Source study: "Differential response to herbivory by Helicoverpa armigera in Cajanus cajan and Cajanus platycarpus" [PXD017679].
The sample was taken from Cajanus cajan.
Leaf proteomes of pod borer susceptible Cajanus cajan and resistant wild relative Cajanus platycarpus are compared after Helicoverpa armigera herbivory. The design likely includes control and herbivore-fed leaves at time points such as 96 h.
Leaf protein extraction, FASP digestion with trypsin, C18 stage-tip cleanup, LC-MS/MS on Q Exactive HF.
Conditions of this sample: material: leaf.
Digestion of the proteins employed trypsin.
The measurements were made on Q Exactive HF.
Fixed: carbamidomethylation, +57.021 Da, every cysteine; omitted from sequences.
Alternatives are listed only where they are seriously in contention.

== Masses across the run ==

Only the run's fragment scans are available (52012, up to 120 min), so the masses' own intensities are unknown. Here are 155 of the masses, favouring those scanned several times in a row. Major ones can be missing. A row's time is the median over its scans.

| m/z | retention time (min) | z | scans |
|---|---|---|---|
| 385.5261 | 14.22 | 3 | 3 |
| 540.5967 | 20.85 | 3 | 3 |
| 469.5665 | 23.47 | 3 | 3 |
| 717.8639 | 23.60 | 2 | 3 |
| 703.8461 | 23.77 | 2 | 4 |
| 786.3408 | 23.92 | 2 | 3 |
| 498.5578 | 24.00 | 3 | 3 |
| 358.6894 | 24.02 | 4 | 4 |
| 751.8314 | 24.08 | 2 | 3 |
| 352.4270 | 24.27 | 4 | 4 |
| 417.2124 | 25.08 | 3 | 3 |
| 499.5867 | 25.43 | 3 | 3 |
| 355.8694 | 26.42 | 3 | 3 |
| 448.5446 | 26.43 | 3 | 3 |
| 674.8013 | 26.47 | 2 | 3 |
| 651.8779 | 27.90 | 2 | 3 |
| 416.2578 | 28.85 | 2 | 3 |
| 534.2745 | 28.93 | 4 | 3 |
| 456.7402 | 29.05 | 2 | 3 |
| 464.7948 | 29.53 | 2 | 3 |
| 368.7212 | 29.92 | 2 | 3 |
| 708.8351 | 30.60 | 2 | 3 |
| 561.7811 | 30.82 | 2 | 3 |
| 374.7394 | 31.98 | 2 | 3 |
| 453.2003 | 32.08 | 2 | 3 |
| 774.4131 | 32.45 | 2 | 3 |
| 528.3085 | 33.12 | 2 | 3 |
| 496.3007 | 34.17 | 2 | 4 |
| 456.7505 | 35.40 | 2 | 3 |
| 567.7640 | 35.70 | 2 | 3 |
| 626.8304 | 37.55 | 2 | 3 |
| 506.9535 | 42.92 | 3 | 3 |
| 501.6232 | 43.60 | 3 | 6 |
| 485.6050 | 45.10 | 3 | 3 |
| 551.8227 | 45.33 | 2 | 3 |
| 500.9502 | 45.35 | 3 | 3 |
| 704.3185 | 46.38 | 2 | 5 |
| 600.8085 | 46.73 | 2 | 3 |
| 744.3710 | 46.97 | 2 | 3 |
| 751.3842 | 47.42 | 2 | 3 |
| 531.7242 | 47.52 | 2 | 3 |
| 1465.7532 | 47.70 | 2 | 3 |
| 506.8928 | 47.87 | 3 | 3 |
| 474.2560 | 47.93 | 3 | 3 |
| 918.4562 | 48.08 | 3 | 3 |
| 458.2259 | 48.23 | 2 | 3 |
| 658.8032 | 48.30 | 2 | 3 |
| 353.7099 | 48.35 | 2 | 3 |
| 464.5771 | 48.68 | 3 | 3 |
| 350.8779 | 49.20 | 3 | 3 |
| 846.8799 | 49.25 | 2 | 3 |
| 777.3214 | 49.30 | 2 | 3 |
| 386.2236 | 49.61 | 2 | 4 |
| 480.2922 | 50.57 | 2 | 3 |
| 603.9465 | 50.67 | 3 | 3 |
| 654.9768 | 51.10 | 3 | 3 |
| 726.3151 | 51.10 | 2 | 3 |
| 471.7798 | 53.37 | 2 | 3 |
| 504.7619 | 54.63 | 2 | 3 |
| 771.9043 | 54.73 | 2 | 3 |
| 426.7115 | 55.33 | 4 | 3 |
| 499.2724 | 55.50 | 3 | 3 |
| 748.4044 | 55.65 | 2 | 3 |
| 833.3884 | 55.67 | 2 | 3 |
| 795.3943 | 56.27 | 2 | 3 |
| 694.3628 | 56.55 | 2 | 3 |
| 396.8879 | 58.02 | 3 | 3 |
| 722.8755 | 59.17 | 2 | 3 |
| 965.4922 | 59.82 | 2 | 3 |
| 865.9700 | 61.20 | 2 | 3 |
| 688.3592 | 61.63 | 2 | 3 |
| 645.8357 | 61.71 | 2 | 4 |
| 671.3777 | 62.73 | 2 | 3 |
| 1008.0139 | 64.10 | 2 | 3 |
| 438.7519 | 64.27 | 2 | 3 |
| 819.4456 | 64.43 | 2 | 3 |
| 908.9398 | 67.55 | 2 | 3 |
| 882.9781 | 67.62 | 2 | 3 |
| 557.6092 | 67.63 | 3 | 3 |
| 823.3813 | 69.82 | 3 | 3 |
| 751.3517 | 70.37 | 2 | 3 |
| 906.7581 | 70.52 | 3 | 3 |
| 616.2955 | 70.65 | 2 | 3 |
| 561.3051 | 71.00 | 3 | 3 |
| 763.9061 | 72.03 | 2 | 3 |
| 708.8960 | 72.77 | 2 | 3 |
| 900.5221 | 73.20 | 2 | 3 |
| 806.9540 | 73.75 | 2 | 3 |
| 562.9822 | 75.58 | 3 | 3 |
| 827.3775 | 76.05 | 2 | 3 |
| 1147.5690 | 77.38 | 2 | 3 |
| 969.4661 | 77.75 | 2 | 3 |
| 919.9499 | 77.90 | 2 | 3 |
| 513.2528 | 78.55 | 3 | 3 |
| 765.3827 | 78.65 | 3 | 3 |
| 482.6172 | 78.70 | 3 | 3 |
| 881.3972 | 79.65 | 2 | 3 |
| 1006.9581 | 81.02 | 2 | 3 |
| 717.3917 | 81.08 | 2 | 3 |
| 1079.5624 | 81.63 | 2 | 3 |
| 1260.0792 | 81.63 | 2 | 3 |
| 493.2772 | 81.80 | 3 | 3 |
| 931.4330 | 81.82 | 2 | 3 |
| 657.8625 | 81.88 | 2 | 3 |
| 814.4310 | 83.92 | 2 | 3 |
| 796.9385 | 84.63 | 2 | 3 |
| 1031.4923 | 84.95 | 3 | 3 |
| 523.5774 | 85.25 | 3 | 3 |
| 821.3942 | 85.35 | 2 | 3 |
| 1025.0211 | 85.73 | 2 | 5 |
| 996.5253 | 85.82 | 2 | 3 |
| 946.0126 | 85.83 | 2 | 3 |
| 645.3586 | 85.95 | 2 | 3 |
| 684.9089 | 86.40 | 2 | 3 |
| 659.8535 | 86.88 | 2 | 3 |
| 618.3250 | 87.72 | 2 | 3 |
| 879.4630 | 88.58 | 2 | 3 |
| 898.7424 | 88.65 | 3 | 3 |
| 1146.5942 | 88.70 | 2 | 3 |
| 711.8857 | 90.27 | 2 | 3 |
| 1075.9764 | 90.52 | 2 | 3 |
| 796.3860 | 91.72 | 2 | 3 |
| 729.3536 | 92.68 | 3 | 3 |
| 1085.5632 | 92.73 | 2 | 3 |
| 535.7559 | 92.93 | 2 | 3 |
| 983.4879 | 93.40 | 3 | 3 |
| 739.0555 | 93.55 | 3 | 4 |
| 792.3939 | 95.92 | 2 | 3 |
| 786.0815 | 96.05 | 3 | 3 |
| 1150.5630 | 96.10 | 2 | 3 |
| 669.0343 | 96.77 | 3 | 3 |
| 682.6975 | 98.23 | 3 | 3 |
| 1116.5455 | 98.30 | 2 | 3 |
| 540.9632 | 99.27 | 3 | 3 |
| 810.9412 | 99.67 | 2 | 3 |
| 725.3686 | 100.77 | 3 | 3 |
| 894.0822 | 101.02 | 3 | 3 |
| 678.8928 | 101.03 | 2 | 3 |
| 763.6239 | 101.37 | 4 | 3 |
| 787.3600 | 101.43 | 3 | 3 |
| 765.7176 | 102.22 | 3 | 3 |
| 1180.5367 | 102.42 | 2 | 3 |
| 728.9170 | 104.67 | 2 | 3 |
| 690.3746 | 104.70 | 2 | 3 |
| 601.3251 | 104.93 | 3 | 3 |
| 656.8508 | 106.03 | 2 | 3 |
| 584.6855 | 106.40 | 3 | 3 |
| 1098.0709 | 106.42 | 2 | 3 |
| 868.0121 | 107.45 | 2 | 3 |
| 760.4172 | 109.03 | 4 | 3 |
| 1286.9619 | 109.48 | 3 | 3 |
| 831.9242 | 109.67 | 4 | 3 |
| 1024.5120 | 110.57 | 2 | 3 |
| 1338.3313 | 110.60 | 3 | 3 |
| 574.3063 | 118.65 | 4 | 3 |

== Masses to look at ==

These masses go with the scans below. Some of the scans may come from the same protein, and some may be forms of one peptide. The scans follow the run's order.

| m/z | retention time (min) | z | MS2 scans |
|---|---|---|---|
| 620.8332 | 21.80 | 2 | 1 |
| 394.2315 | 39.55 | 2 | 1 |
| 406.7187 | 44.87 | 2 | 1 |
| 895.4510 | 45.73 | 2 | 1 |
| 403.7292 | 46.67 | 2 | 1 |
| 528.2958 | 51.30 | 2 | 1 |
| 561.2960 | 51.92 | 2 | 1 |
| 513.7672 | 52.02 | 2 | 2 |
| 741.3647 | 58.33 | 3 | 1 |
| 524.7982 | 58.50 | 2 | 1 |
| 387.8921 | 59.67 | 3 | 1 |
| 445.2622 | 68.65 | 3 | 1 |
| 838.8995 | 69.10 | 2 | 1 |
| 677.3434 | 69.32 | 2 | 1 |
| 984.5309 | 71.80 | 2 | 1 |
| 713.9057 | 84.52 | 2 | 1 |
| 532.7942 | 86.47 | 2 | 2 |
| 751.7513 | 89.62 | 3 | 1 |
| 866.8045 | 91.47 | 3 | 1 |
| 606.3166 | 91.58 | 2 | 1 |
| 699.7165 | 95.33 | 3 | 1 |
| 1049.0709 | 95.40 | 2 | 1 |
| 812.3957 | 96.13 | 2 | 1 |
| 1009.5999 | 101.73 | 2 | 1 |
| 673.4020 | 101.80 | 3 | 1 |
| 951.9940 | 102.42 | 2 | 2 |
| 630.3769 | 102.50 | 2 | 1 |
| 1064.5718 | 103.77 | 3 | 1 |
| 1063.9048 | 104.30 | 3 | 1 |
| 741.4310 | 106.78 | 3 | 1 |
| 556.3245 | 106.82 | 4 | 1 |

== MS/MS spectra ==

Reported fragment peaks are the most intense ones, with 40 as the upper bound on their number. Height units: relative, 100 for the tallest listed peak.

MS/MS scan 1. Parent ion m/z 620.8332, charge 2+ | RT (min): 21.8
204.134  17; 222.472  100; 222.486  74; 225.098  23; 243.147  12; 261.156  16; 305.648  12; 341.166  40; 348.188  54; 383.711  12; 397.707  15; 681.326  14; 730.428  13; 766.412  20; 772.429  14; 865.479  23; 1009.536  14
Assignments: y2 = 204.134, y3-H2O = 243.147, y3 = 261.156, b6++ = 305.648, b7++ = 341.166, y4 = 348.188, b8++ = 397.707, b7 = 681.326
Likeliest peptide: RMGHAGAIVSGGK (prob. 99%)
Protein: Succinate--CoA ligase [ADP-forming] subunit alpha, mitochondrial (KK1_010670, A0A151TWL7)

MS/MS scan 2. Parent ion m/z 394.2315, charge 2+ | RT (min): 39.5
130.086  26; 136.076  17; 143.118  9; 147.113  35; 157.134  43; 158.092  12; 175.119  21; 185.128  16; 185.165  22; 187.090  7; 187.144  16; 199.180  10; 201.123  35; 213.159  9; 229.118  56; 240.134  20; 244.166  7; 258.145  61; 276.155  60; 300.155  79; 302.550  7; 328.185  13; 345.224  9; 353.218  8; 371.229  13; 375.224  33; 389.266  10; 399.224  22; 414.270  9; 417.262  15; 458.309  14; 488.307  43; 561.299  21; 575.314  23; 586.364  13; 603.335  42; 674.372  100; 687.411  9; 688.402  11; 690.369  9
Assignments: y1-NH3 = 130.086, y1 = 147.113, a2 = 157.134, b2 = 185.128, internal-LV-CO = 185.165, internal-DL-CO = 201.123, internal-LV = 213.159, internal-DL = 229.118, y2-H2O = 258.145, y2 = 276.155, b3 = 300.155, internal-DLV = 328.185, y3 = 375.224, internal-ADLV = 399.224, y4 = 488.307, y5 = 603.335, y6 = 674.372
Likeliest peptide: IADLVEK (prob. 90%)

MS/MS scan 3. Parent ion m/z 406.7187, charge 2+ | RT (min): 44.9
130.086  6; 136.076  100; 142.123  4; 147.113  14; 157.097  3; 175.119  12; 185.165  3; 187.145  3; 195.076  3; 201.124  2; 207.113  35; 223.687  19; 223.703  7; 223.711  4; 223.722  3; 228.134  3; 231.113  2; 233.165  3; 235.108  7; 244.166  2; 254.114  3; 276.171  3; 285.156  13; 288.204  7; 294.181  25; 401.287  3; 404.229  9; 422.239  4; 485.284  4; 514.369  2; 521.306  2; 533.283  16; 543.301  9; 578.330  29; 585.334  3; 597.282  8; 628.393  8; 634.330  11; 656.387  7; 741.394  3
Assignments: y1-NH3 = 130.086, immonium Y = 136.076, y1 = 147.113, internal-GV = 157.097, a2 = 207.113, internal-VQ = 228.134, b2 = 235.108, y2-H2O = 276.171, internal-GVQ = 285.156, y2 = 294.181, y3-H2O = 404.229, y3 = 422.239, y4 = 521.306, y5 = 578.330, y6 = 741.394
Likeliest peptide: AYGVQFK (prob. 99%)
Protein: SET domain-containing protein (KK1_015649, A0A151SZN1)

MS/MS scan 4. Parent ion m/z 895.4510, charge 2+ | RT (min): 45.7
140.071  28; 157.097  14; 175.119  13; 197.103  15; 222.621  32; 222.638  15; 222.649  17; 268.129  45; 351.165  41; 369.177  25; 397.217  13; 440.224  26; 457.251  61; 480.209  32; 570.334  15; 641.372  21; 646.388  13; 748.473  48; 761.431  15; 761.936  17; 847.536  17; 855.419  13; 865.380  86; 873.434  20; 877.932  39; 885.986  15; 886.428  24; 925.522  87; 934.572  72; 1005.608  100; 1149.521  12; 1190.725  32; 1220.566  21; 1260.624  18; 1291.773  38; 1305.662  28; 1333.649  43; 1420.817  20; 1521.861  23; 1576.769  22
Assignments: nothing assigned
Likeliest peptide: no peptide assigned

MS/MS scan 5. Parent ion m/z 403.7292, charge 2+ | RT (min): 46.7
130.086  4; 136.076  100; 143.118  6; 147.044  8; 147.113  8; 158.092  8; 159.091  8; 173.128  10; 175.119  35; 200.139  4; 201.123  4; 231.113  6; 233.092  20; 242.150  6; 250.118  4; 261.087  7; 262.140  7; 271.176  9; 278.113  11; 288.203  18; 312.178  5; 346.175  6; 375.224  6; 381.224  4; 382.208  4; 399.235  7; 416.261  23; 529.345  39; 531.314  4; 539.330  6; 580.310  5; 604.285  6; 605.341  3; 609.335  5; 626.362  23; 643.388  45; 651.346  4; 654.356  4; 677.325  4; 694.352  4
Assignments: nothing assigned
Likeliest peptide: unknown

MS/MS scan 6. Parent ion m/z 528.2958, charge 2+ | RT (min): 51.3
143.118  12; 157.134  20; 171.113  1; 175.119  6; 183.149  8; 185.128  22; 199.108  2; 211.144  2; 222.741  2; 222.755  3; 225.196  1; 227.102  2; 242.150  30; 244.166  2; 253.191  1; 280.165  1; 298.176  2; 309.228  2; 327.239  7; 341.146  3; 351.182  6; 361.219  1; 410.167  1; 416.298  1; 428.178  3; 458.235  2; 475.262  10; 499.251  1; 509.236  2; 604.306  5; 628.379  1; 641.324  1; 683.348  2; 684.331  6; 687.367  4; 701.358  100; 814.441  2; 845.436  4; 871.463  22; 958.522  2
Assignments: internal-LG-CO = 143.118, a2 = 157.134, internal-LG = 171.113, y1 = 175.119, internal-IP-CO = 183.149, b2 = 185.128, internal-PE-CO = 199.108, internal-IP = 211.144, internal-PE = 227.102, b3 = 242.150, internal-PEN = 341.146, y6++ = 351.182, y3 = 361.219, internal-PENS = 428.178, y4-NH3 = 458.235, y4 = 475.262, y5 = 604.306, y6-H2O = 683.348, y6-NH3 = 684.331, y6 = 701.358, y7 = 814.441, y8 = 871.463
Likeliest peptide: ALGIPENSVR (prob. 99%)
Protein: CBM20 domain-containing protein (KK1_008264, A0A151U892)

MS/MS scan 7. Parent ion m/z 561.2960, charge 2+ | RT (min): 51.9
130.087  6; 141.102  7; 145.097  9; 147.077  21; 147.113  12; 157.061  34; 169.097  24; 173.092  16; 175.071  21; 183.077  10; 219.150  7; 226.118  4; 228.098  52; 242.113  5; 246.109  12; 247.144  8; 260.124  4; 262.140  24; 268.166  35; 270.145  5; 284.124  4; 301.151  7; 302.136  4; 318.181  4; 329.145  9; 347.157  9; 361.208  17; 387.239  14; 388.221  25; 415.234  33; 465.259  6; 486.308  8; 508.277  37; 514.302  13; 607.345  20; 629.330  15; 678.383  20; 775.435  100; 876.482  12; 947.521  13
Assignments: y1-NH3 = 130.087, internal-PA-CO = 141.102, internal-AT-CO = 145.097, a2 = 147.077, y1 = 147.113, b2-H2O = 157.061, internal-PA = 169.097, internal-AT = 173.092, b2 = 175.071, internal-VF-CO = 219.150, b3-H2O = 228.098, internal-SAT-H2O = 242.113, b3 = 246.109, internal-VF = 247.144, internal-SAT = 260.124, y2 = 262.140, internal-PAV = 268.166, internal-ATP = 270.145, internal-AVF = 318.181, b4-H2O = 329.145, b4 = 347.157, y3 = 361.208, y7++ = 388.221, internal-PAVF = 415.234, y9-H2O++ = 465.259, y4 = 508.277, internal-PAVFV = 514.302, y5 = 607.345, internal-PAVFVD = 629.330, y6 = 678.383, y7 = 775.435, y8 = 876.482, y9 = 947.521
Likeliest peptide: SSATPAVFVDK (prob. 99%)
Protein: Succinate--CoA ligase [ADP-forming] subunit alpha, mitochondrial (KK1_010670, A0A151TWL7)

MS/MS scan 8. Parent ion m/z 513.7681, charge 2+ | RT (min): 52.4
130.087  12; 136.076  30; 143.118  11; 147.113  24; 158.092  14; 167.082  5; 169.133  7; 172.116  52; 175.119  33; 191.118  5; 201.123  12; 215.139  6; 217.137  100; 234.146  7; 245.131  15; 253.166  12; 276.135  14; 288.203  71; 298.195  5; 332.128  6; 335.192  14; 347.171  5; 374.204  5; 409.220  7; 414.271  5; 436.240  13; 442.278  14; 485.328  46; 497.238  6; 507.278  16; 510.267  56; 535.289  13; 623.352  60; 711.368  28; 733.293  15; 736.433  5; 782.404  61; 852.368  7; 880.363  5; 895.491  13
Assignments: y1-NH3 = 130.087, y1 = 147.113, a2 = 217.137, y2 = 234.146, b2 = 245.131, internal-AGF = 276.135, y3 = 335.192, internal-AGFA = 347.171, y4 = 436.240, y5 = 507.278, y7 = 711.368, y8 = 782.404, y9 = 895.491
Likeliest peptide: MLAGFATTSK (prob. 99%)
Protein: SET domain-containing protein (KK1_015649, A0A151SZN1)

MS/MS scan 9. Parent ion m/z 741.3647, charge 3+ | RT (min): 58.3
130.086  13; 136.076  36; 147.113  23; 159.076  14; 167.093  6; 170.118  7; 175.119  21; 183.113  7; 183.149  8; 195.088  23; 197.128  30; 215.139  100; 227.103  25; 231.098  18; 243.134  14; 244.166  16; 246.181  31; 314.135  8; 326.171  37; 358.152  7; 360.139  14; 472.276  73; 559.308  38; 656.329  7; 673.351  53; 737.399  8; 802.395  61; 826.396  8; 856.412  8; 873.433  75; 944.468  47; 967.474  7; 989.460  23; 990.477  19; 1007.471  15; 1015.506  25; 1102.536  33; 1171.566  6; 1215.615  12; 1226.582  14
Assignments: y1-NH3 = 130.086, immonium Y = 136.076, y1 = 147.113, internal-SA = 159.076, a2 = 215.139, internal-PE = 227.103, internal-TE = 231.098, b2 = 243.134, y2 = 246.181, internal-SPE = 314.135, b3-H2O = 326.171, internal-TEE = 360.139, y4 = 472.276, y5 = 559.308, y6-NH3 = 656.329, y6 = 673.351, y7 = 802.395, b8-H2O = 826.396, y8-NH3 = 856.412, y8 = 873.433, y9 = 944.468, b9-H2O = 989.460, y19++ = 990.477, b9 = 1007.471, y10 = 1015.506, y11 = 1102.536, y12 = 1215.615
Likeliest peptide: EITEEGKGYLSAAAENSPEVK (prob. 99%)
Protein: Protein FATTY ACID EXPORT 3, chloroplastic (KK1_033772, A0A151RQ97)

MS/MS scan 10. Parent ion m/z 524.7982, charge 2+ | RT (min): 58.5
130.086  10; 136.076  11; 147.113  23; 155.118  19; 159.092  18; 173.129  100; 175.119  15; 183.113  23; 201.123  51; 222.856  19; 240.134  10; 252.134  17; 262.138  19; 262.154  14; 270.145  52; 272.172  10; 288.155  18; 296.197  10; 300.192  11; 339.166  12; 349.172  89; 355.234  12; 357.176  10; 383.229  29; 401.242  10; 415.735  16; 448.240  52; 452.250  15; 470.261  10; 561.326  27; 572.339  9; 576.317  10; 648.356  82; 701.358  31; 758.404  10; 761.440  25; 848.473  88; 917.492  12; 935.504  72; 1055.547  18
Assignments: y1-NH3 = 130.086, y1 = 147.113, a2 = 173.129, b2-H2O = 183.113, b2 = 201.123, y2 = 262.138, b3-H2O = 270.145, b3 = 288.155, internal-SLV = 300.192, y3 = 349.172, b4-H2O = 383.229, b4 = 401.242, y8-H2O++ = 415.735, y4 = 448.240, b5-H2O = 470.261, y5 = 561.326, y6 = 648.356, y7 = 761.440, y8 = 848.473, y9-H2O = 917.492, y9 = 935.504
Likeliest peptide: LSSLSLVSDK (prob. 99%)
Protein: CBM20 domain-containing protein (KK1_008264, A0A151U892)

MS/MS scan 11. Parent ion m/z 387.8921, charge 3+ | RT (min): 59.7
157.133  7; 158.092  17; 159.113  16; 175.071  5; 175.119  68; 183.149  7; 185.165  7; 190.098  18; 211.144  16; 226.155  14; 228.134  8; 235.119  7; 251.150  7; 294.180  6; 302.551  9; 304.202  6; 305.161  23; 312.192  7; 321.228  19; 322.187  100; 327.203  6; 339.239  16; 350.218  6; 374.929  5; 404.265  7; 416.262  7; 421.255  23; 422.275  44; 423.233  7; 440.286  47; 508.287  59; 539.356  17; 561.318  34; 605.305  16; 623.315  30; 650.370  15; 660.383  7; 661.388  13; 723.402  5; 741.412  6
Assignments: y1-NH3 = 158.092, y1 = 175.119, internal-PL-CO = 183.149, internal-PL = 211.144, b2 = 226.155, internal-PLT-H2O = 294.180, y2-NH3 = 305.161, internal-PLT = 312.192, b3-H2O = 321.228, y2 = 322.187, b3 = 339.239, y3 = 421.255, b4-H2O = 422.275, b4 = 440.286, y4 = 508.287, b5 = 539.356, y5-H2O = 605.305, y5 = 623.315, b7-H2O = 723.402, b7 = 741.412
Likeliest peptide: KPLTVDSVFR (prob. 99%)
Protein: CBM20 domain-containing protein (KK1_008264, A0A151U892)

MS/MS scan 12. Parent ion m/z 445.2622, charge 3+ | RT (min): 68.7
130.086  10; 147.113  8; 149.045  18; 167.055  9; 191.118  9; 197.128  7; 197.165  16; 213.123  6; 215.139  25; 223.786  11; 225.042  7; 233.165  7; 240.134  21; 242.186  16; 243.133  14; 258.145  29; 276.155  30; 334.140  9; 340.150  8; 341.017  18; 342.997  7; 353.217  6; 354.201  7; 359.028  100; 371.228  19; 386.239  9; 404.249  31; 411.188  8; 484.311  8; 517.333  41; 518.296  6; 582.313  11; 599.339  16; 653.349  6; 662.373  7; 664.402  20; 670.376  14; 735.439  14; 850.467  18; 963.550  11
Assignments: nothing assigned
Likeliest peptide: no peptide assigned

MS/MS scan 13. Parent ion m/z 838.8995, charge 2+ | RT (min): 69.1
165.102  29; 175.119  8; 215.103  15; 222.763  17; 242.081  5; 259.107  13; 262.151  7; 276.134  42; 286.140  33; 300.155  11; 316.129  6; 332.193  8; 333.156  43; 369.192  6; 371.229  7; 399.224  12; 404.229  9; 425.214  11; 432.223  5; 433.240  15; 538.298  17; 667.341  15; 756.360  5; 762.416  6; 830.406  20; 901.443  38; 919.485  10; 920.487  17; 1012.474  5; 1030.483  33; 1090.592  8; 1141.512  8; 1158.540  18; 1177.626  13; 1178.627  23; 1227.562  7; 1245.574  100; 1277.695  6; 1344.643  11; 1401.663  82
Assignments: y1 = 175.119, b2-NH3 = 259.107, y2 = 262.151, b2 = 276.134, b3-NH3 = 316.129, b3 = 333.156, a4 = 404.229, y3 = 425.214, b4 = 432.223, y4 = 538.298, y5 = 667.341, y13-H2O++ = 756.360, y6 = 830.406, y7 = 901.443, y8-H2O = 1012.474, y8 = 1030.483, y9-NH3 = 1141.512, y9 = 1158.540, y10-H2O = 1227.562, y10 = 1245.574, y11 = 1344.643, y12 = 1401.663
Likeliest peptide: FQGVSQEAYELYSR (prob. 99%)
Protein: Protein FATTY ACID EXPORT 3, chloroplastic (KK1_033772, A0A151RQ97)
Likely co-fragmented peptide: VDALVSGIGTGGTITGAGK, charge 2, m/z 837.46; its peaks: b2 = 215.103, b3 = 286.140, y4 = 332.193, b4 = 399.224, y5 = 433.240, y11 = 919.485

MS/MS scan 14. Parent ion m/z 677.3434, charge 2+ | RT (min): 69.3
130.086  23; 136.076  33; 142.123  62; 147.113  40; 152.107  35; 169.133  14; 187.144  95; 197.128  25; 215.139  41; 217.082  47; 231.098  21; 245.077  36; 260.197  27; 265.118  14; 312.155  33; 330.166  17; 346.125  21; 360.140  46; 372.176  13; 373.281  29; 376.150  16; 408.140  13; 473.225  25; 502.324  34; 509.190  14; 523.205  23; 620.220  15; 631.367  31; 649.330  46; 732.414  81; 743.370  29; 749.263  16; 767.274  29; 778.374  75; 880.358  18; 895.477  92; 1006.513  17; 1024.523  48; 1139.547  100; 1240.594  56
Assignments: y1-NH3 = 130.086, immonium Y = 136.076, y1 = 147.113, a2 = 187.144, b2-H2O = 197.128, b2 = 215.139, internal-TD = 217.082, internal-TE = 231.098, internal-DE = 245.077, y2 = 260.197, internal-YT = 265.118, b3-H2O = 312.155, b3 = 330.166, internal-TDE = 346.125, internal-TEE = 360.140, internal-EEL = 372.176, y3 = 373.281, internal-DEY = 408.140, internal-TEEL = 473.225, y4 = 502.324, internal-TDEY = 509.190, internal-EYTE = 523.205, y5 = 631.367, y6 = 732.414, y7 = 895.477, y8-H2O = 1006.513, y8 = 1024.523, y9 = 1139.547, y10 = 1240.594
Likeliest peptide: LTDEYTEELLK (prob. 99%)
Protein: CBM20 domain-containing protein (KK1_008264, A0A151U892)

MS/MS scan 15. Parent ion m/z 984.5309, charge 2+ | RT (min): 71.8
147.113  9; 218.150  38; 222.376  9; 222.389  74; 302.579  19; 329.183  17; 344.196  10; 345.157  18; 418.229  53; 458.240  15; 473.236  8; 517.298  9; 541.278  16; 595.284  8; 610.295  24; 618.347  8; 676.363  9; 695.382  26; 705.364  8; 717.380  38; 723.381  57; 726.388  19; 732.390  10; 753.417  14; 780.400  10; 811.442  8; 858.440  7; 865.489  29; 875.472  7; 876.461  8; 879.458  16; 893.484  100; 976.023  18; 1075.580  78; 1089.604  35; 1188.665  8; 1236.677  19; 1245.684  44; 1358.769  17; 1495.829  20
Assignments: y1 = 147.113, y2 = 218.150, y3-H2O = 329.183, b4 = 344.196, y4 = 418.229, internal-PVFN = 458.240, b5 = 473.236, y5 = 517.298, b6 = 610.295, y6 = 618.347, a7 = 695.382, b7-H2O = 705.364, b14-H2O++ = 717.380, b7 = 723.381, b14++ = 726.388, y7 = 732.390, b8 = 780.400, b16++ = 811.442, a9 = 865.489, b9-H2O = 875.472, b9-NH3 = 876.461, y8 = 879.458, b9 = 893.484, precursor-NH3++ = 976.023, y10 = 1075.580, b11 = 1089.604, y11 = 1188.665, b12 = 1236.677, y12 = 1245.684, y13 = 1358.769, y14 = 1495.829
Likeliest peptide: KGGTEHLGLPVFNTVAEAK (prob. 99%)
Protein: Succinate--CoA ligase [ADP-forming] subunit alpha, mitochondrial (KK1_010670, A0A151TWL7)

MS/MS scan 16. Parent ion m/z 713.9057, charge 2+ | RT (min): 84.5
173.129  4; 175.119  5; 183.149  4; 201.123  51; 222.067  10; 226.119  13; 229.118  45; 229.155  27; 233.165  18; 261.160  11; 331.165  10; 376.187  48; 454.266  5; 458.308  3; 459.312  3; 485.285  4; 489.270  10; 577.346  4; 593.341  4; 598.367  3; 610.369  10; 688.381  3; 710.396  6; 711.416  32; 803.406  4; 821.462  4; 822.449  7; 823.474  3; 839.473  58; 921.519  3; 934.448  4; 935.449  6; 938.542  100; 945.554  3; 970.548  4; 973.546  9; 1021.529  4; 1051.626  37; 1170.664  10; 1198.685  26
Assignments: a2 = 201.123, internal-PQ = 226.119, b2 = 229.118, y2 = 229.155, internal-IF-CO = 233.165, internal-IF = 261.160, b3 = 376.187, y4 = 454.266, internal-VQTR = 485.285, b4 = 489.270, y5-NH3 = 593.341, y5 = 610.369, y6 = 711.416, y7-H2O = 821.462, y7-NH3 = 822.449, y7 = 839.473, y8-NH3 = 921.519, y8 = 938.542, a8 = 945.554, b8 = 973.546, y9 = 1051.626, y10 = 1198.685
Likeliest peptide: DIFIVQTRPQPL (prob. 99%)
Protein: CBM20 domain-containing protein (KK1_008264, A0A151U892)

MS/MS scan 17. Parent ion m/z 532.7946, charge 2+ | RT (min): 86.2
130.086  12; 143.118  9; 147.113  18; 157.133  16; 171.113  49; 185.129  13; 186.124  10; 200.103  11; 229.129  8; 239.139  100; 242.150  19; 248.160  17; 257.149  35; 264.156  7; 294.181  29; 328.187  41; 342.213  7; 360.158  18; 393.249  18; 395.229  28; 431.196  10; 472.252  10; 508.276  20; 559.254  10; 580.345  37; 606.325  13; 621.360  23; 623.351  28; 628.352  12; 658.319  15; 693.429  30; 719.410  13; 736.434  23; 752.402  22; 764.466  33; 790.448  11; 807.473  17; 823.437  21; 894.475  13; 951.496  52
Assignments: y1-NH3 = 130.086, a2 = 143.118, y1 = 147.113, b2 = 171.113, internal-GAA = 200.103, b3 = 242.150, y2 = 294.181, internal-LDV = 328.187, internal-MLD = 360.158, y3 = 393.249, internal-AMLD = 431.196, y4 = 508.276, y5 = 621.360, y6 = 752.402, y7 = 823.437, y8 = 894.475, y9 = 951.496
Likeliest peptide: IGAAMLDVFK (prob. 99%)
Protein: Succinate--CoA ligase [ADP-forming] subunit alpha, mitochondrial (KK1_010670, A0A151TWL7)

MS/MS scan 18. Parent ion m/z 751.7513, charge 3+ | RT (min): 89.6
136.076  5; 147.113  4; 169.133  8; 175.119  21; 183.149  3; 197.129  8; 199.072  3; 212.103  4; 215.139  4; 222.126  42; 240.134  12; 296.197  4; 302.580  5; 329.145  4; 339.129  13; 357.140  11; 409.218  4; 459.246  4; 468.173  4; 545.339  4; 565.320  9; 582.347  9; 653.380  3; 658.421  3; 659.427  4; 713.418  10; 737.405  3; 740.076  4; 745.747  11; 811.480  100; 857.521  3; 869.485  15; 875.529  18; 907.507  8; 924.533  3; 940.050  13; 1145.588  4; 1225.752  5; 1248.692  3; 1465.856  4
Assignments: internal-PV-CO = 169.133, y1 = 175.119, internal-PV = 197.129, b2-H2O = 199.072, internal-LT = 215.139, internal-PVV = 296.197, b4-H2O = 357.140, y5-NH3 = 565.320, y5 = 582.347, y6 = 653.380, y14++ = 713.418, y7-NH3 = 737.405, precursor-H2O+++ = 745.747, y16++ = 811.480, y17++ = 875.529, y9-NH3 = 907.507, y9 = 924.533, y18++ = 940.050, b11 = 1145.588
Likeliest peptide: ESGTEKPVVAFIAGLTAPPGRR (prob. 90%)
Protein: Succinate--CoA ligase [ADP-forming] subunit alpha, mitochondrial (KK1_010670, A0A151TWL7)

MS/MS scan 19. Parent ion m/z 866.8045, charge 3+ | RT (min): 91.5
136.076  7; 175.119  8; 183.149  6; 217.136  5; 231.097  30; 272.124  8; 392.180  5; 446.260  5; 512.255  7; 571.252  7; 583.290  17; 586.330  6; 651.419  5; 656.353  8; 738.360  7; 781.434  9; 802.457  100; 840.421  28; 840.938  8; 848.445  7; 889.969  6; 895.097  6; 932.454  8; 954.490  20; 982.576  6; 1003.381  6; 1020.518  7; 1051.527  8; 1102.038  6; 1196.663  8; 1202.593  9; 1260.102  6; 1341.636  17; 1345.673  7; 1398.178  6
Assignments: nothing assigned
Likeliest peptide: no confident match

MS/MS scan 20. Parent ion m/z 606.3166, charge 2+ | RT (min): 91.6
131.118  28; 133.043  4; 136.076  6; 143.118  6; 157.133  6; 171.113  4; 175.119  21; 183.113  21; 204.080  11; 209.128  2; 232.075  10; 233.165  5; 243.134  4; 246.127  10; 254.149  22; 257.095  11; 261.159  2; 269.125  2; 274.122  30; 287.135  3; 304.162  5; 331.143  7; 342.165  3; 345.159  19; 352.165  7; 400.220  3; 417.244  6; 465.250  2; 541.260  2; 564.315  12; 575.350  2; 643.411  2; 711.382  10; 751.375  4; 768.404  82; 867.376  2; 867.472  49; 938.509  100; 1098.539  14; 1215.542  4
Assignments: immonium C(cam) = 133.043, internal-AV-CO = 143.118, internal-AV = 171.113, y1 = 175.119, internal-CA-CO = 204.080, internal-CA = 232.075, internal-FL-CO = 233.165, internal-LE = 243.134, a2 = 246.127, internal-FL = 261.159, b2 = 274.122, y2-NH3 = 287.135, y2 = 304.162, internal-CAV = 331.143, b3 = 345.159, internal-GFF = 352.165, y3-NH3 = 400.220, y3 = 417.244, internal-GFFL = 465.250, y9-NH3++ = 541.260, y4 = 564.315, y5 = 711.382, y6-NH3 = 751.375, y6 = 768.404, y7 = 867.472, y8 = 938.509, y9 = 1098.539
Likeliest peptide: LCAVGFFLER (prob. 99%)
Protein: CBM20 domain-containing protein (KK1_008264, A0A151U892)

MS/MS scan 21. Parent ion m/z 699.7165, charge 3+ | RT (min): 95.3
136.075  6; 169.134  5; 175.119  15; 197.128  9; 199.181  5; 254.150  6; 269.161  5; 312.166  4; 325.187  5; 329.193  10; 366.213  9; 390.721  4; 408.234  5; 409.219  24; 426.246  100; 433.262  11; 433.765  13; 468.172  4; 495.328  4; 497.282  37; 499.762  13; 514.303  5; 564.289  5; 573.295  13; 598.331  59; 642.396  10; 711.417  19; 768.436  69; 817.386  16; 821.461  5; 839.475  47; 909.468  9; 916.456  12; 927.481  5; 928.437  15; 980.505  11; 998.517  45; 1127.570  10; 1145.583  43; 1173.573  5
Relative to scan 18, this peptide measures about 156.10 Da lighter. The peaks in common include that scan's b11 and y1. Moved by the same mass: scan 18's y5 to 426.246 (y4 here), y6 to 497.282 (y5 here), y9 to 768.436 (y8 here).
Assignments: internal-PV-CO = 169.134, y1 = 175.119, internal-PV = 197.128, y3-NH3 = 312.166, y3 = 329.193, y4-H2O = 408.234, y4-NH3 = 409.219, y4 = 426.246, y5 = 497.282, b10++ = 499.762, internal-PVVAF = 514.303, b11-H2O++ = 564.289, b11++ = 573.295, y6 = 598.331, y7 = 711.417, y8 = 768.436, y9-H2O = 821.461, y9 = 839.475, b9-H2O = 909.468, b9 = 927.481, b10-H2O = 980.505, b10 = 998.517, b11-H2O = 1127.570, b11 = 1145.583
Likeliest peptide: ESGTEKPVVAFIAGLTAPPGR (prob. 99%)
Protein: Succinate--CoA ligase [ADP-forming] subunit alpha, mitochondrial (KK1_010670, A0A151TWL7)

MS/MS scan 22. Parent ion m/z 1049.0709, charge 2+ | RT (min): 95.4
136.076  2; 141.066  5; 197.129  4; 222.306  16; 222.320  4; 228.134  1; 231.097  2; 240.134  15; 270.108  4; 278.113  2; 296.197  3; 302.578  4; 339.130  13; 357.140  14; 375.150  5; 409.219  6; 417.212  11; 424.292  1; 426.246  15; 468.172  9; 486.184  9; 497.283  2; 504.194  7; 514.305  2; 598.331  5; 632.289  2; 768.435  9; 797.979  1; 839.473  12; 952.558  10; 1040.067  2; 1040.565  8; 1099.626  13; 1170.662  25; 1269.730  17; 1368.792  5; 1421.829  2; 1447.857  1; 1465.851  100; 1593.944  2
The same neutral mass as scan 21, in a different charge state and at about the same time. Shared peaks include scan 21's y4, y5, y6, y8 and y9.
Assignments: internal-PV = 197.129, internal-TE = 231.097, internal-PVV = 296.197, b4-H2O = 357.140, b4 = 375.150, y4-NH3 = 409.219, internal-KPVV = 424.292, y4 = 426.246, b5-H2O = 486.184, y5 = 497.283, b5 = 504.194, internal-PVVAF = 514.305, y6 = 598.331, b6 = 632.289, y8 = 768.435, y9 = 839.473, y10 = 952.558, precursor-H2O++ = 1040.067, precursor-NH3++ = 1040.565, y11 = 1099.626, y12 = 1170.662, y13 = 1269.730, y14 = 1368.792, y15 = 1465.851, y16 = 1593.944
Likeliest peptide: ESGTEKPVVAFIAGLTAPPGR (prob. 99%)
Protein: Succinate--CoA ligase [ADP-forming] subunit alpha, mitochondrial (KK1_010670, A0A151TWL7)

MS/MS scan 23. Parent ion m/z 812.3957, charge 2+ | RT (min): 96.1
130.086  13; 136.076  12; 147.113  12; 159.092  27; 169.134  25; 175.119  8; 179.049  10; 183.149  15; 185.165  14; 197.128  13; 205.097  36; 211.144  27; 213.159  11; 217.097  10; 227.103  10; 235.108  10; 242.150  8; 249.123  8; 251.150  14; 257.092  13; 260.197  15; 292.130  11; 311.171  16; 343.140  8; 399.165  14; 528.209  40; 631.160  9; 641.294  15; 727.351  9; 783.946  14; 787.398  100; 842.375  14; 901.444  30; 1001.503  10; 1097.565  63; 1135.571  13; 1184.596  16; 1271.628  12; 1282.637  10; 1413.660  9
Assignments: y1-NH3 = 130.086, y1 = 147.113, immonium W = 159.092, internal-PV-CO = 169.134, internal-PV = 197.128, b2 = 205.097, internal-FS-H2O = 217.097, internal-FS = 235.108, y2 = 260.197, internal-GFS = 292.130, internal-PVN = 311.171, internal-PWD = 399.165, internal-PWDE = 528.209, internal-PWDEI = 641.294, y6 = 787.398, y7 = 901.444, y9 = 1097.565, y10 = 1184.596, y11 = 1271.628
Likeliest peptide: FGFSSPVNPWDEIK isolated at M+1 (prob. 99%)
Protein: SET domain-containing protein (KK1_015649, A0A151SZN1)

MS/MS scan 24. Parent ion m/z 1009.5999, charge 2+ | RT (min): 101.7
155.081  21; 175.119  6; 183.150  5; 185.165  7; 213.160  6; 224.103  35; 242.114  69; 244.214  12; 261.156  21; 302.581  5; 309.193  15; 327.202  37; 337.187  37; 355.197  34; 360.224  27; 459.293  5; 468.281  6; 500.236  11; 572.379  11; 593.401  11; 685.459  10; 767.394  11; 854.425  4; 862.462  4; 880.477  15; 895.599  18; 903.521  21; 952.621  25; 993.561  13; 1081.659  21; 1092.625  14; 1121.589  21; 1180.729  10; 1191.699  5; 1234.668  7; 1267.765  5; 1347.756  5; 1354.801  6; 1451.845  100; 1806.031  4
Assignments: internal-PG = 155.081, a2 = 185.165, b2 = 213.160, internal-PGS-H2O = 224.103, internal-PGS = 242.114, y2 = 261.156, internal-PGSL = 355.197, y3 = 360.224, y4 = 459.293, internal-PSSVE = 500.236, y5 = 572.379, y6 = 685.459, y8 = 895.599, y18++ = 903.521, y9 = 952.621, y10 = 1081.659, y11 = 1180.729, y12 = 1267.765, y13 = 1354.801, y14 = 1451.845, y18 = 1806.031
Likeliest peptide: IVPGSLPSSVEGPIILVVNK (prob. 99%)
Protein: CBM20 domain-containing protein (KK1_008264, A0A151U892)

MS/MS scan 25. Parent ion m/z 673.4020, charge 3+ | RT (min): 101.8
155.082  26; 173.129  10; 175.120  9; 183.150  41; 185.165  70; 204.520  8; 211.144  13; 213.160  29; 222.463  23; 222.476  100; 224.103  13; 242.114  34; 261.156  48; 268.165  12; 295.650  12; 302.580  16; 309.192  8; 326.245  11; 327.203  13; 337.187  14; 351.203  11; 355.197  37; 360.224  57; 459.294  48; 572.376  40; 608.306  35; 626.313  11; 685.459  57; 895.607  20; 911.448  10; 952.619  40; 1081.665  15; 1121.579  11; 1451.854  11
The same neutral mass as scan 24, in a different charge state and at about the same time. Recurring here: that scan's y3, y4, y5, y6, y8, y9, y10 and y14.
Assignments: internal-PG = 155.082, internal-LP-CO = 183.150, a2 = 185.165, internal-LP = 211.144, b2 = 213.160, internal-PGS-H2O = 224.103, internal-PGS = 242.114, y2 = 261.156, internal-GPI = 268.165, internal-ILV = 326.245, internal-PGSL = 355.197, y3 = 360.224, y4 = 459.294, y5 = 572.376, y6 = 685.459, y8 = 895.607, y9 = 952.619, y10 = 1081.665, y14 = 1451.854
Likeliest peptide: IVPGSLPSSVEGPIILVVNK (prob. 99%)
Protein: CBM20 domain-containing protein (KK1_008264, A0A151U892)

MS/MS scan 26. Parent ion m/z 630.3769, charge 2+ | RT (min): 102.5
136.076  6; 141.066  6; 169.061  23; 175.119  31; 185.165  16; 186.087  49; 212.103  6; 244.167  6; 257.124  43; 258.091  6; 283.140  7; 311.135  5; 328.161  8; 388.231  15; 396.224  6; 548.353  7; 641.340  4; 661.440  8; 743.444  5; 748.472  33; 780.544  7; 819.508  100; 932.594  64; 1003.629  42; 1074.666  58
Assignments: b2-NH3 = 169.061, y1 = 175.119, b2 = 186.087, b3 = 257.124, b4-NH3 = 311.135, b4 = 328.161, y4 = 548.353, y5 = 661.440, y6 = 748.472, y7 = 819.508, y8 = 932.594, y9 = 1003.629, y10 = 1074.666
Likeliest peptide: GQAAIASILFLR (prob. 99%)
Protein: Protein FATTY ACID EXPORT 3, chloroplastic (KK1_033772, A0A151RQ97)

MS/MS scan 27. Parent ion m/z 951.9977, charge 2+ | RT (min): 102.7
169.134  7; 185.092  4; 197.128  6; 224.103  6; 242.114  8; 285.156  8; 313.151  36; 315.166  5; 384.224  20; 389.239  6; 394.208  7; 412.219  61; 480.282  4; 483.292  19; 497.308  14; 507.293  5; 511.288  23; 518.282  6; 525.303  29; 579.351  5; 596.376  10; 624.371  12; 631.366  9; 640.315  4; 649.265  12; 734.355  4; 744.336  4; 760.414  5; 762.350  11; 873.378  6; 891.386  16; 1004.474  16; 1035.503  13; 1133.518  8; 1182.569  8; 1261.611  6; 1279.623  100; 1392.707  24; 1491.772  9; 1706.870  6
Assignments: a2 = 169.134, internal-PS = 185.092, b2 = 197.128, internal-PSG-H2O = 224.103, internal-PSG = 242.114, internal-PSGA = 313.151, internal-SGAV = 315.166, a5 = 384.224, y3 = 389.239, b5-H2O = 394.208, b5 = 412.219, a6 = 483.292, b6 = 511.288, y4 = 518.282, internal-PSGAVL = 525.303, a7 = 596.376, b7 = 624.371, y5 = 631.366, y11++ = 640.315, internal-PFGSME = 649.265, y6 = 760.414, y9 = 1035.503, y10 = 1182.569, y11-H2O = 1261.611, y11 = 1279.623, y12 = 1392.707, y13 = 1491.772, y16 = 1706.870
Likeliest peptide: VPSGAVLPFGSMELELEK (prob. 99%)
Protein: CBM20 domain-containing protein (KK1_008264, A0A151U892)

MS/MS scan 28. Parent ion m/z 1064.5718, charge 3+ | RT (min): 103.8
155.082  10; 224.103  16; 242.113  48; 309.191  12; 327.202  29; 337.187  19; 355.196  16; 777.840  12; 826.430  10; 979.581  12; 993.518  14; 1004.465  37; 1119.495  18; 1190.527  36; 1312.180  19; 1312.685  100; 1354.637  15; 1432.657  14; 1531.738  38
Assignments: internal-PGS-H2O = 224.103, internal-PGS = 242.113, internal-PGSL = 355.196, y10 = 1004.465, y11 = 1119.495, y12 = 1190.527, y26++ = 1312.180, y26++ isotope = 1312.685, y14 = 1432.657, y15 = 1531.738
Likeliest peptide: IVPGSLPSSVEGPIILVVNKADGDEEVTAAGR isolated at M+2 (prob. 60%)
Protein: CBM20 domain-containing protein (KK1_008264, A0A151U892), if the peptide is right

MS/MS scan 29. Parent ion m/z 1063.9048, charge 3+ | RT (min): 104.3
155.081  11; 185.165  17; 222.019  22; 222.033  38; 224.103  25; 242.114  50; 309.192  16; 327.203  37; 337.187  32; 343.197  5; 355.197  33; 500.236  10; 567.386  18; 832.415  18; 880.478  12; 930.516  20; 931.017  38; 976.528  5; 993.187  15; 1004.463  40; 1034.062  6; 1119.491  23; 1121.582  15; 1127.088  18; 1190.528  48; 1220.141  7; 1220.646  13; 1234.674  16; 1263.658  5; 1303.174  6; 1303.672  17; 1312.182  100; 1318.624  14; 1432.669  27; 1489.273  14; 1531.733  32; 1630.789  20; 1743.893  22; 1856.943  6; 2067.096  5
Relative to scan 24, the neutral mass is about 1171.51 Da heavier. Moved by the same mass: scan 24's y2 to 1432.669 (y14 here), y3 to 1531.733 (y15 here), y4 to 1630.789 (y16 here), y5 to 1743.893 (y17 here), y8 to 2067.096 (y20 here).
Assignments: internal-PG = 155.081, a2 = 185.165, internal-PGS-H2O = 224.103, internal-PGS = 242.114, internal-VTAA = 343.197, internal-PGSL = 355.197, internal-PSSVE = 500.236, y8 = 832.415, y19-H2O++ = 976.528, y30+++ = 993.187, y10 = 1004.463, y20++ = 1034.062, y11 = 1119.491, y22++ = 1127.088, y12 = 1190.528, y24++ = 1220.141, b13 = 1220.646, y25++ = 1263.658, y26-H2O++ = 1303.174, y26-NH3++ = 1303.672, y26++ = 1312.182, y13 = 1318.624, y14 = 1432.669, y30++ = 1489.273, y15 = 1531.733, y16 = 1630.789, y17 = 1743.893, y20 = 2067.096
Likeliest peptide: IVPGSLPSSVEGPIILVVNKADGDEEVTAAGR (prob. 99%)
Protein: CBM20 domain-containing protein (KK1_008264, A0A151U892)

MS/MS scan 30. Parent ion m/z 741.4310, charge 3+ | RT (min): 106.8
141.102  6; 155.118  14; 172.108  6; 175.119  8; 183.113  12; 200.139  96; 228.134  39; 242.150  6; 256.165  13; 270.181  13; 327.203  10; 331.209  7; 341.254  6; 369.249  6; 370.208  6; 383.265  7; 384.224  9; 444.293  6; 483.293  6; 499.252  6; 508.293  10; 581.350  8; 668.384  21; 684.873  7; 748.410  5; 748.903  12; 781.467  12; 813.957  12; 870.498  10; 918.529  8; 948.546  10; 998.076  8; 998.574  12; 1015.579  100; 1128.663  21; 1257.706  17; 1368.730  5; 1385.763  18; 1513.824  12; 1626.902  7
Assignments: y1 = 175.119, a2 = 200.139, b2 = 228.134, internal-LQ = 242.150, internal-VGV = 256.165, internal-IVG = 270.181, b3 = 327.203, y3 = 331.209, internal-IVGV = 369.249, internal-LQQ = 370.208, internal-GVIL = 383.265, b4 = 384.224, y4 = 444.293, b5 = 483.293, internal-LQQE = 499.252, y9++ = 508.293, y5 = 581.350, y6 = 668.384, y12-NH3++ = 684.873, y13-H2O++ = 748.410, y13-NH3++ = 748.903, y7 = 781.467, y14++ = 813.957, y15++ = 870.498, y8 = 918.529, y17++ = 948.546, y18++ = 998.076, y18++ isotope = 998.574, y9 = 1015.579, y10 = 1128.663, y11 = 1257.706, y12-NH3 = 1368.730, y12 = 1385.763, y13 = 1513.824, y14 = 1626.902
Likeliest peptide: NIVGVILQQELPHLSHLGVR (prob. 99%)
Protein: CBM20 domain-containing protein (KK1_008264, A0A151U892)

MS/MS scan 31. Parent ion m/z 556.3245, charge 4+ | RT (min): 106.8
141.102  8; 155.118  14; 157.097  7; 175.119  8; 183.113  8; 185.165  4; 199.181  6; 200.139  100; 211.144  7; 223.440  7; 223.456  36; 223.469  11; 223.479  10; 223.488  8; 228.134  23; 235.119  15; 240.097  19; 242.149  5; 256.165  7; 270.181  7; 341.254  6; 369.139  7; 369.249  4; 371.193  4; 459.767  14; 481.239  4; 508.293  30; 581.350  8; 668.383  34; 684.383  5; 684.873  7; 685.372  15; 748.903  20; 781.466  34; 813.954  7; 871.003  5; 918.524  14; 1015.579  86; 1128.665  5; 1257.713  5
The same neutral mass as scan 30, in a different charge state and at about the same time. Recurring here: that scan's y6, y7, y8, y9, y9++, y10, y11 and y14++.
Assignments: internal-VG = 157.097, y1 = 175.119, a2 = 200.139, internal-LP = 211.144, y6+++ = 223.469, b2 = 228.134, internal-PH = 235.119, internal-LQ = 242.149, internal-VGV = 256.165, internal-IVG = 270.181, internal-IVGV = 369.249, internal-QEL = 371.193, y8++ = 459.767, y9++ = 508.293, y5 = 581.350, y6 = 668.383, y12-H2O++ = 684.383, y12-NH3++ = 684.873, y13-NH3++ = 748.903, y7 = 781.466, y14++ = 813.954, y8 = 918.524, y9 = 1015.579, y10 = 1128.665, y11 = 1257.713
Likeliest peptide: NIVGVILQQELPHLSHLGVR (prob. 99%)
Protein: CBM20 domain-containing protein (KK1_008264, A0A151U892)

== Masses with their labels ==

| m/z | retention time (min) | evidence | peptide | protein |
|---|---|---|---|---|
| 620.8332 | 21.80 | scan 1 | RMGHAGAIVSGGK | Succinate--CoA ligase [ADP-forming] subunit alpha, mitochondrial (A0A151TWL7) |
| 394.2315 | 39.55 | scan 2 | IADLVEK | - |
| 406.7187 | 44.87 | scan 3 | AYGVQFK | SET domain-containing protein (A0A151SZN1) |
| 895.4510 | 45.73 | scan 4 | not assigned | - |
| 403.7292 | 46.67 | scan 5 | not assigned | - |
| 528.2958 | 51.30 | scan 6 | ALGIPENSVR | CBM20 domain-containing protein (A0A151U892) |
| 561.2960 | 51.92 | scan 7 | SSATPAVFVDK | Succinate--CoA ligase [ADP-forming] subunit alpha, mitochondrial (A0A151TWL7) |
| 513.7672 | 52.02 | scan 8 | MLAGFATTSK | SET domain-containing protein (A0A151SZN1) |
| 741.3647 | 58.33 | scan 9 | EITEEGKGYLSAAAENSPEVK | Protein FATTY ACID EXPORT 3, chloroplastic (A0A151RQ97) |
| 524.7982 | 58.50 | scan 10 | LSSLSLVSDK | CBM20 domain-containing protein (A0A151U892) |
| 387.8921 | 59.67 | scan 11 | KPLTVDSVFR | CBM20 domain-containing protein (A0A151U892) |
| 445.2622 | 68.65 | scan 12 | not assigned | - |
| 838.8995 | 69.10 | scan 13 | FQGVSQEAYELYSR | Protein FATTY ACID EXPORT 3, chloroplastic (A0A151RQ97) |
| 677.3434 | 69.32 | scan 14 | LTDEYTEELLK | CBM20 domain-containing protein (A0A151U892) |
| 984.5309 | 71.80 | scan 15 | KGGTEHLGLPVFNTVAEAK | Succinate--CoA ligase [ADP-forming] subunit alpha, mitochondrial (A0A151TWL7) |
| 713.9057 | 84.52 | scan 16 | DIFIVQTRPQPL | CBM20 domain-containing protein (A0A151U892) |
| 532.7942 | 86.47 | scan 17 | IGAAMLDVFK | Succinate--CoA ligase [ADP-forming] subunit alpha, mitochondrial (A0A151TWL7) |
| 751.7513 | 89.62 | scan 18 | ESGTEKPVVAFIAGLTAPPGRR | Succinate--CoA ligase [ADP-forming] subunit alpha, mitochondrial (A0A151TWL7) |
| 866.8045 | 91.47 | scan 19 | not assigned | - |
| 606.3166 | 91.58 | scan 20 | LCAVGFFLER | CBM20 domain-containing protein (A0A151U892) |
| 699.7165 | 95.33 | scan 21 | ESGTEKPVVAFIAGLTAPPGR | Succinate--CoA ligase [ADP-forming] subunit alpha, mitochondrial (A0A151TWL7) |
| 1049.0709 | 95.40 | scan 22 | ESGTEKPVVAFIAGLTAPPGR | Succinate--CoA ligase [ADP-forming] subunit alpha, mitochondrial (A0A151TWL7) |
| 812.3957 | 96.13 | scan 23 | FGFSSPVNPWDEIK isolated at M+1 | SET domain-containing protein (A0A151SZN1) |
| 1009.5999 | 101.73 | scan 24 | IVPGSLPSSVEGPIILVVNK | CBM20 domain-containing protein (A0A151U892) |
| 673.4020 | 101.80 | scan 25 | IVPGSLPSSVEGPIILVVNK | CBM20 domain-containing protein (A0A151U892) |
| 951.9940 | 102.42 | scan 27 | VPSGAVLPFGSMELELEK | CBM20 domain-containing protein (A0A151U892) |
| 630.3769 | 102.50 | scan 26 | GQAAIASILFLR | Protein FATTY ACID EXPORT 3, chloroplastic (A0A151RQ97) |
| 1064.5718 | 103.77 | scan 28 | IVPGSLPSSVEGPIILVVNKADGDEEVTAAGR isolated at M+2 (uncertain) | CBM20 domain-containing protein (A0A151U892), if the peptide is right |
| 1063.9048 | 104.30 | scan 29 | IVPGSLPSSVEGPIILVVNKADGDEEVTAAGR | CBM20 domain-containing protein (A0A151U892) |
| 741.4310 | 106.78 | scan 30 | NIVGVILQQELPHLSHLGVR | CBM20 domain-containing protein (A0A151U892) |
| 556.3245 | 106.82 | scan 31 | NIVGVILQQELPHLSHLGVR | CBM20 domain-containing protein (A0A151U892) |

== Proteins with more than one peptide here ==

- Scans 1, 7, 15, 17, 18, 21 and 22: 6 peptides of Succinate--CoA ligase [ADP-forming] subunit alpha, mitochondrial (KK1_010670, A0A151TWL7). These scans cover residues 23-33, 69-87, 251-284 and 308-317 of its 323 residues.
- Scans 3, 8 and 23: 3 peptides of SET domain-containing protein (KK1_015649, A0A151SZN1). These scans cover residues 88-94, 335-348 and 427-436 of its 482 residues.
- Scans 6, 10, 11, 14, 16, 20, 24, 25, 27, 29, 30 and 31: 10 peptides of CBM20 domain-containing protein (KK1_008264, A0A151U892). These scans cover residues 551-561, 573-582, 635-686, 719-728, 741-758, 938-947, 954-963 and 979-990 of its 990 residues. Scan 28 may belong here too.
- Scans 9, 13 and 26: 3 peptides of Protein FATTY ACID EXPORT 3, chloroplastic (KK1_033772, A0A151RQ97). These scans cover residues 116-129, 159-179 and 261-272 of its 318 residues.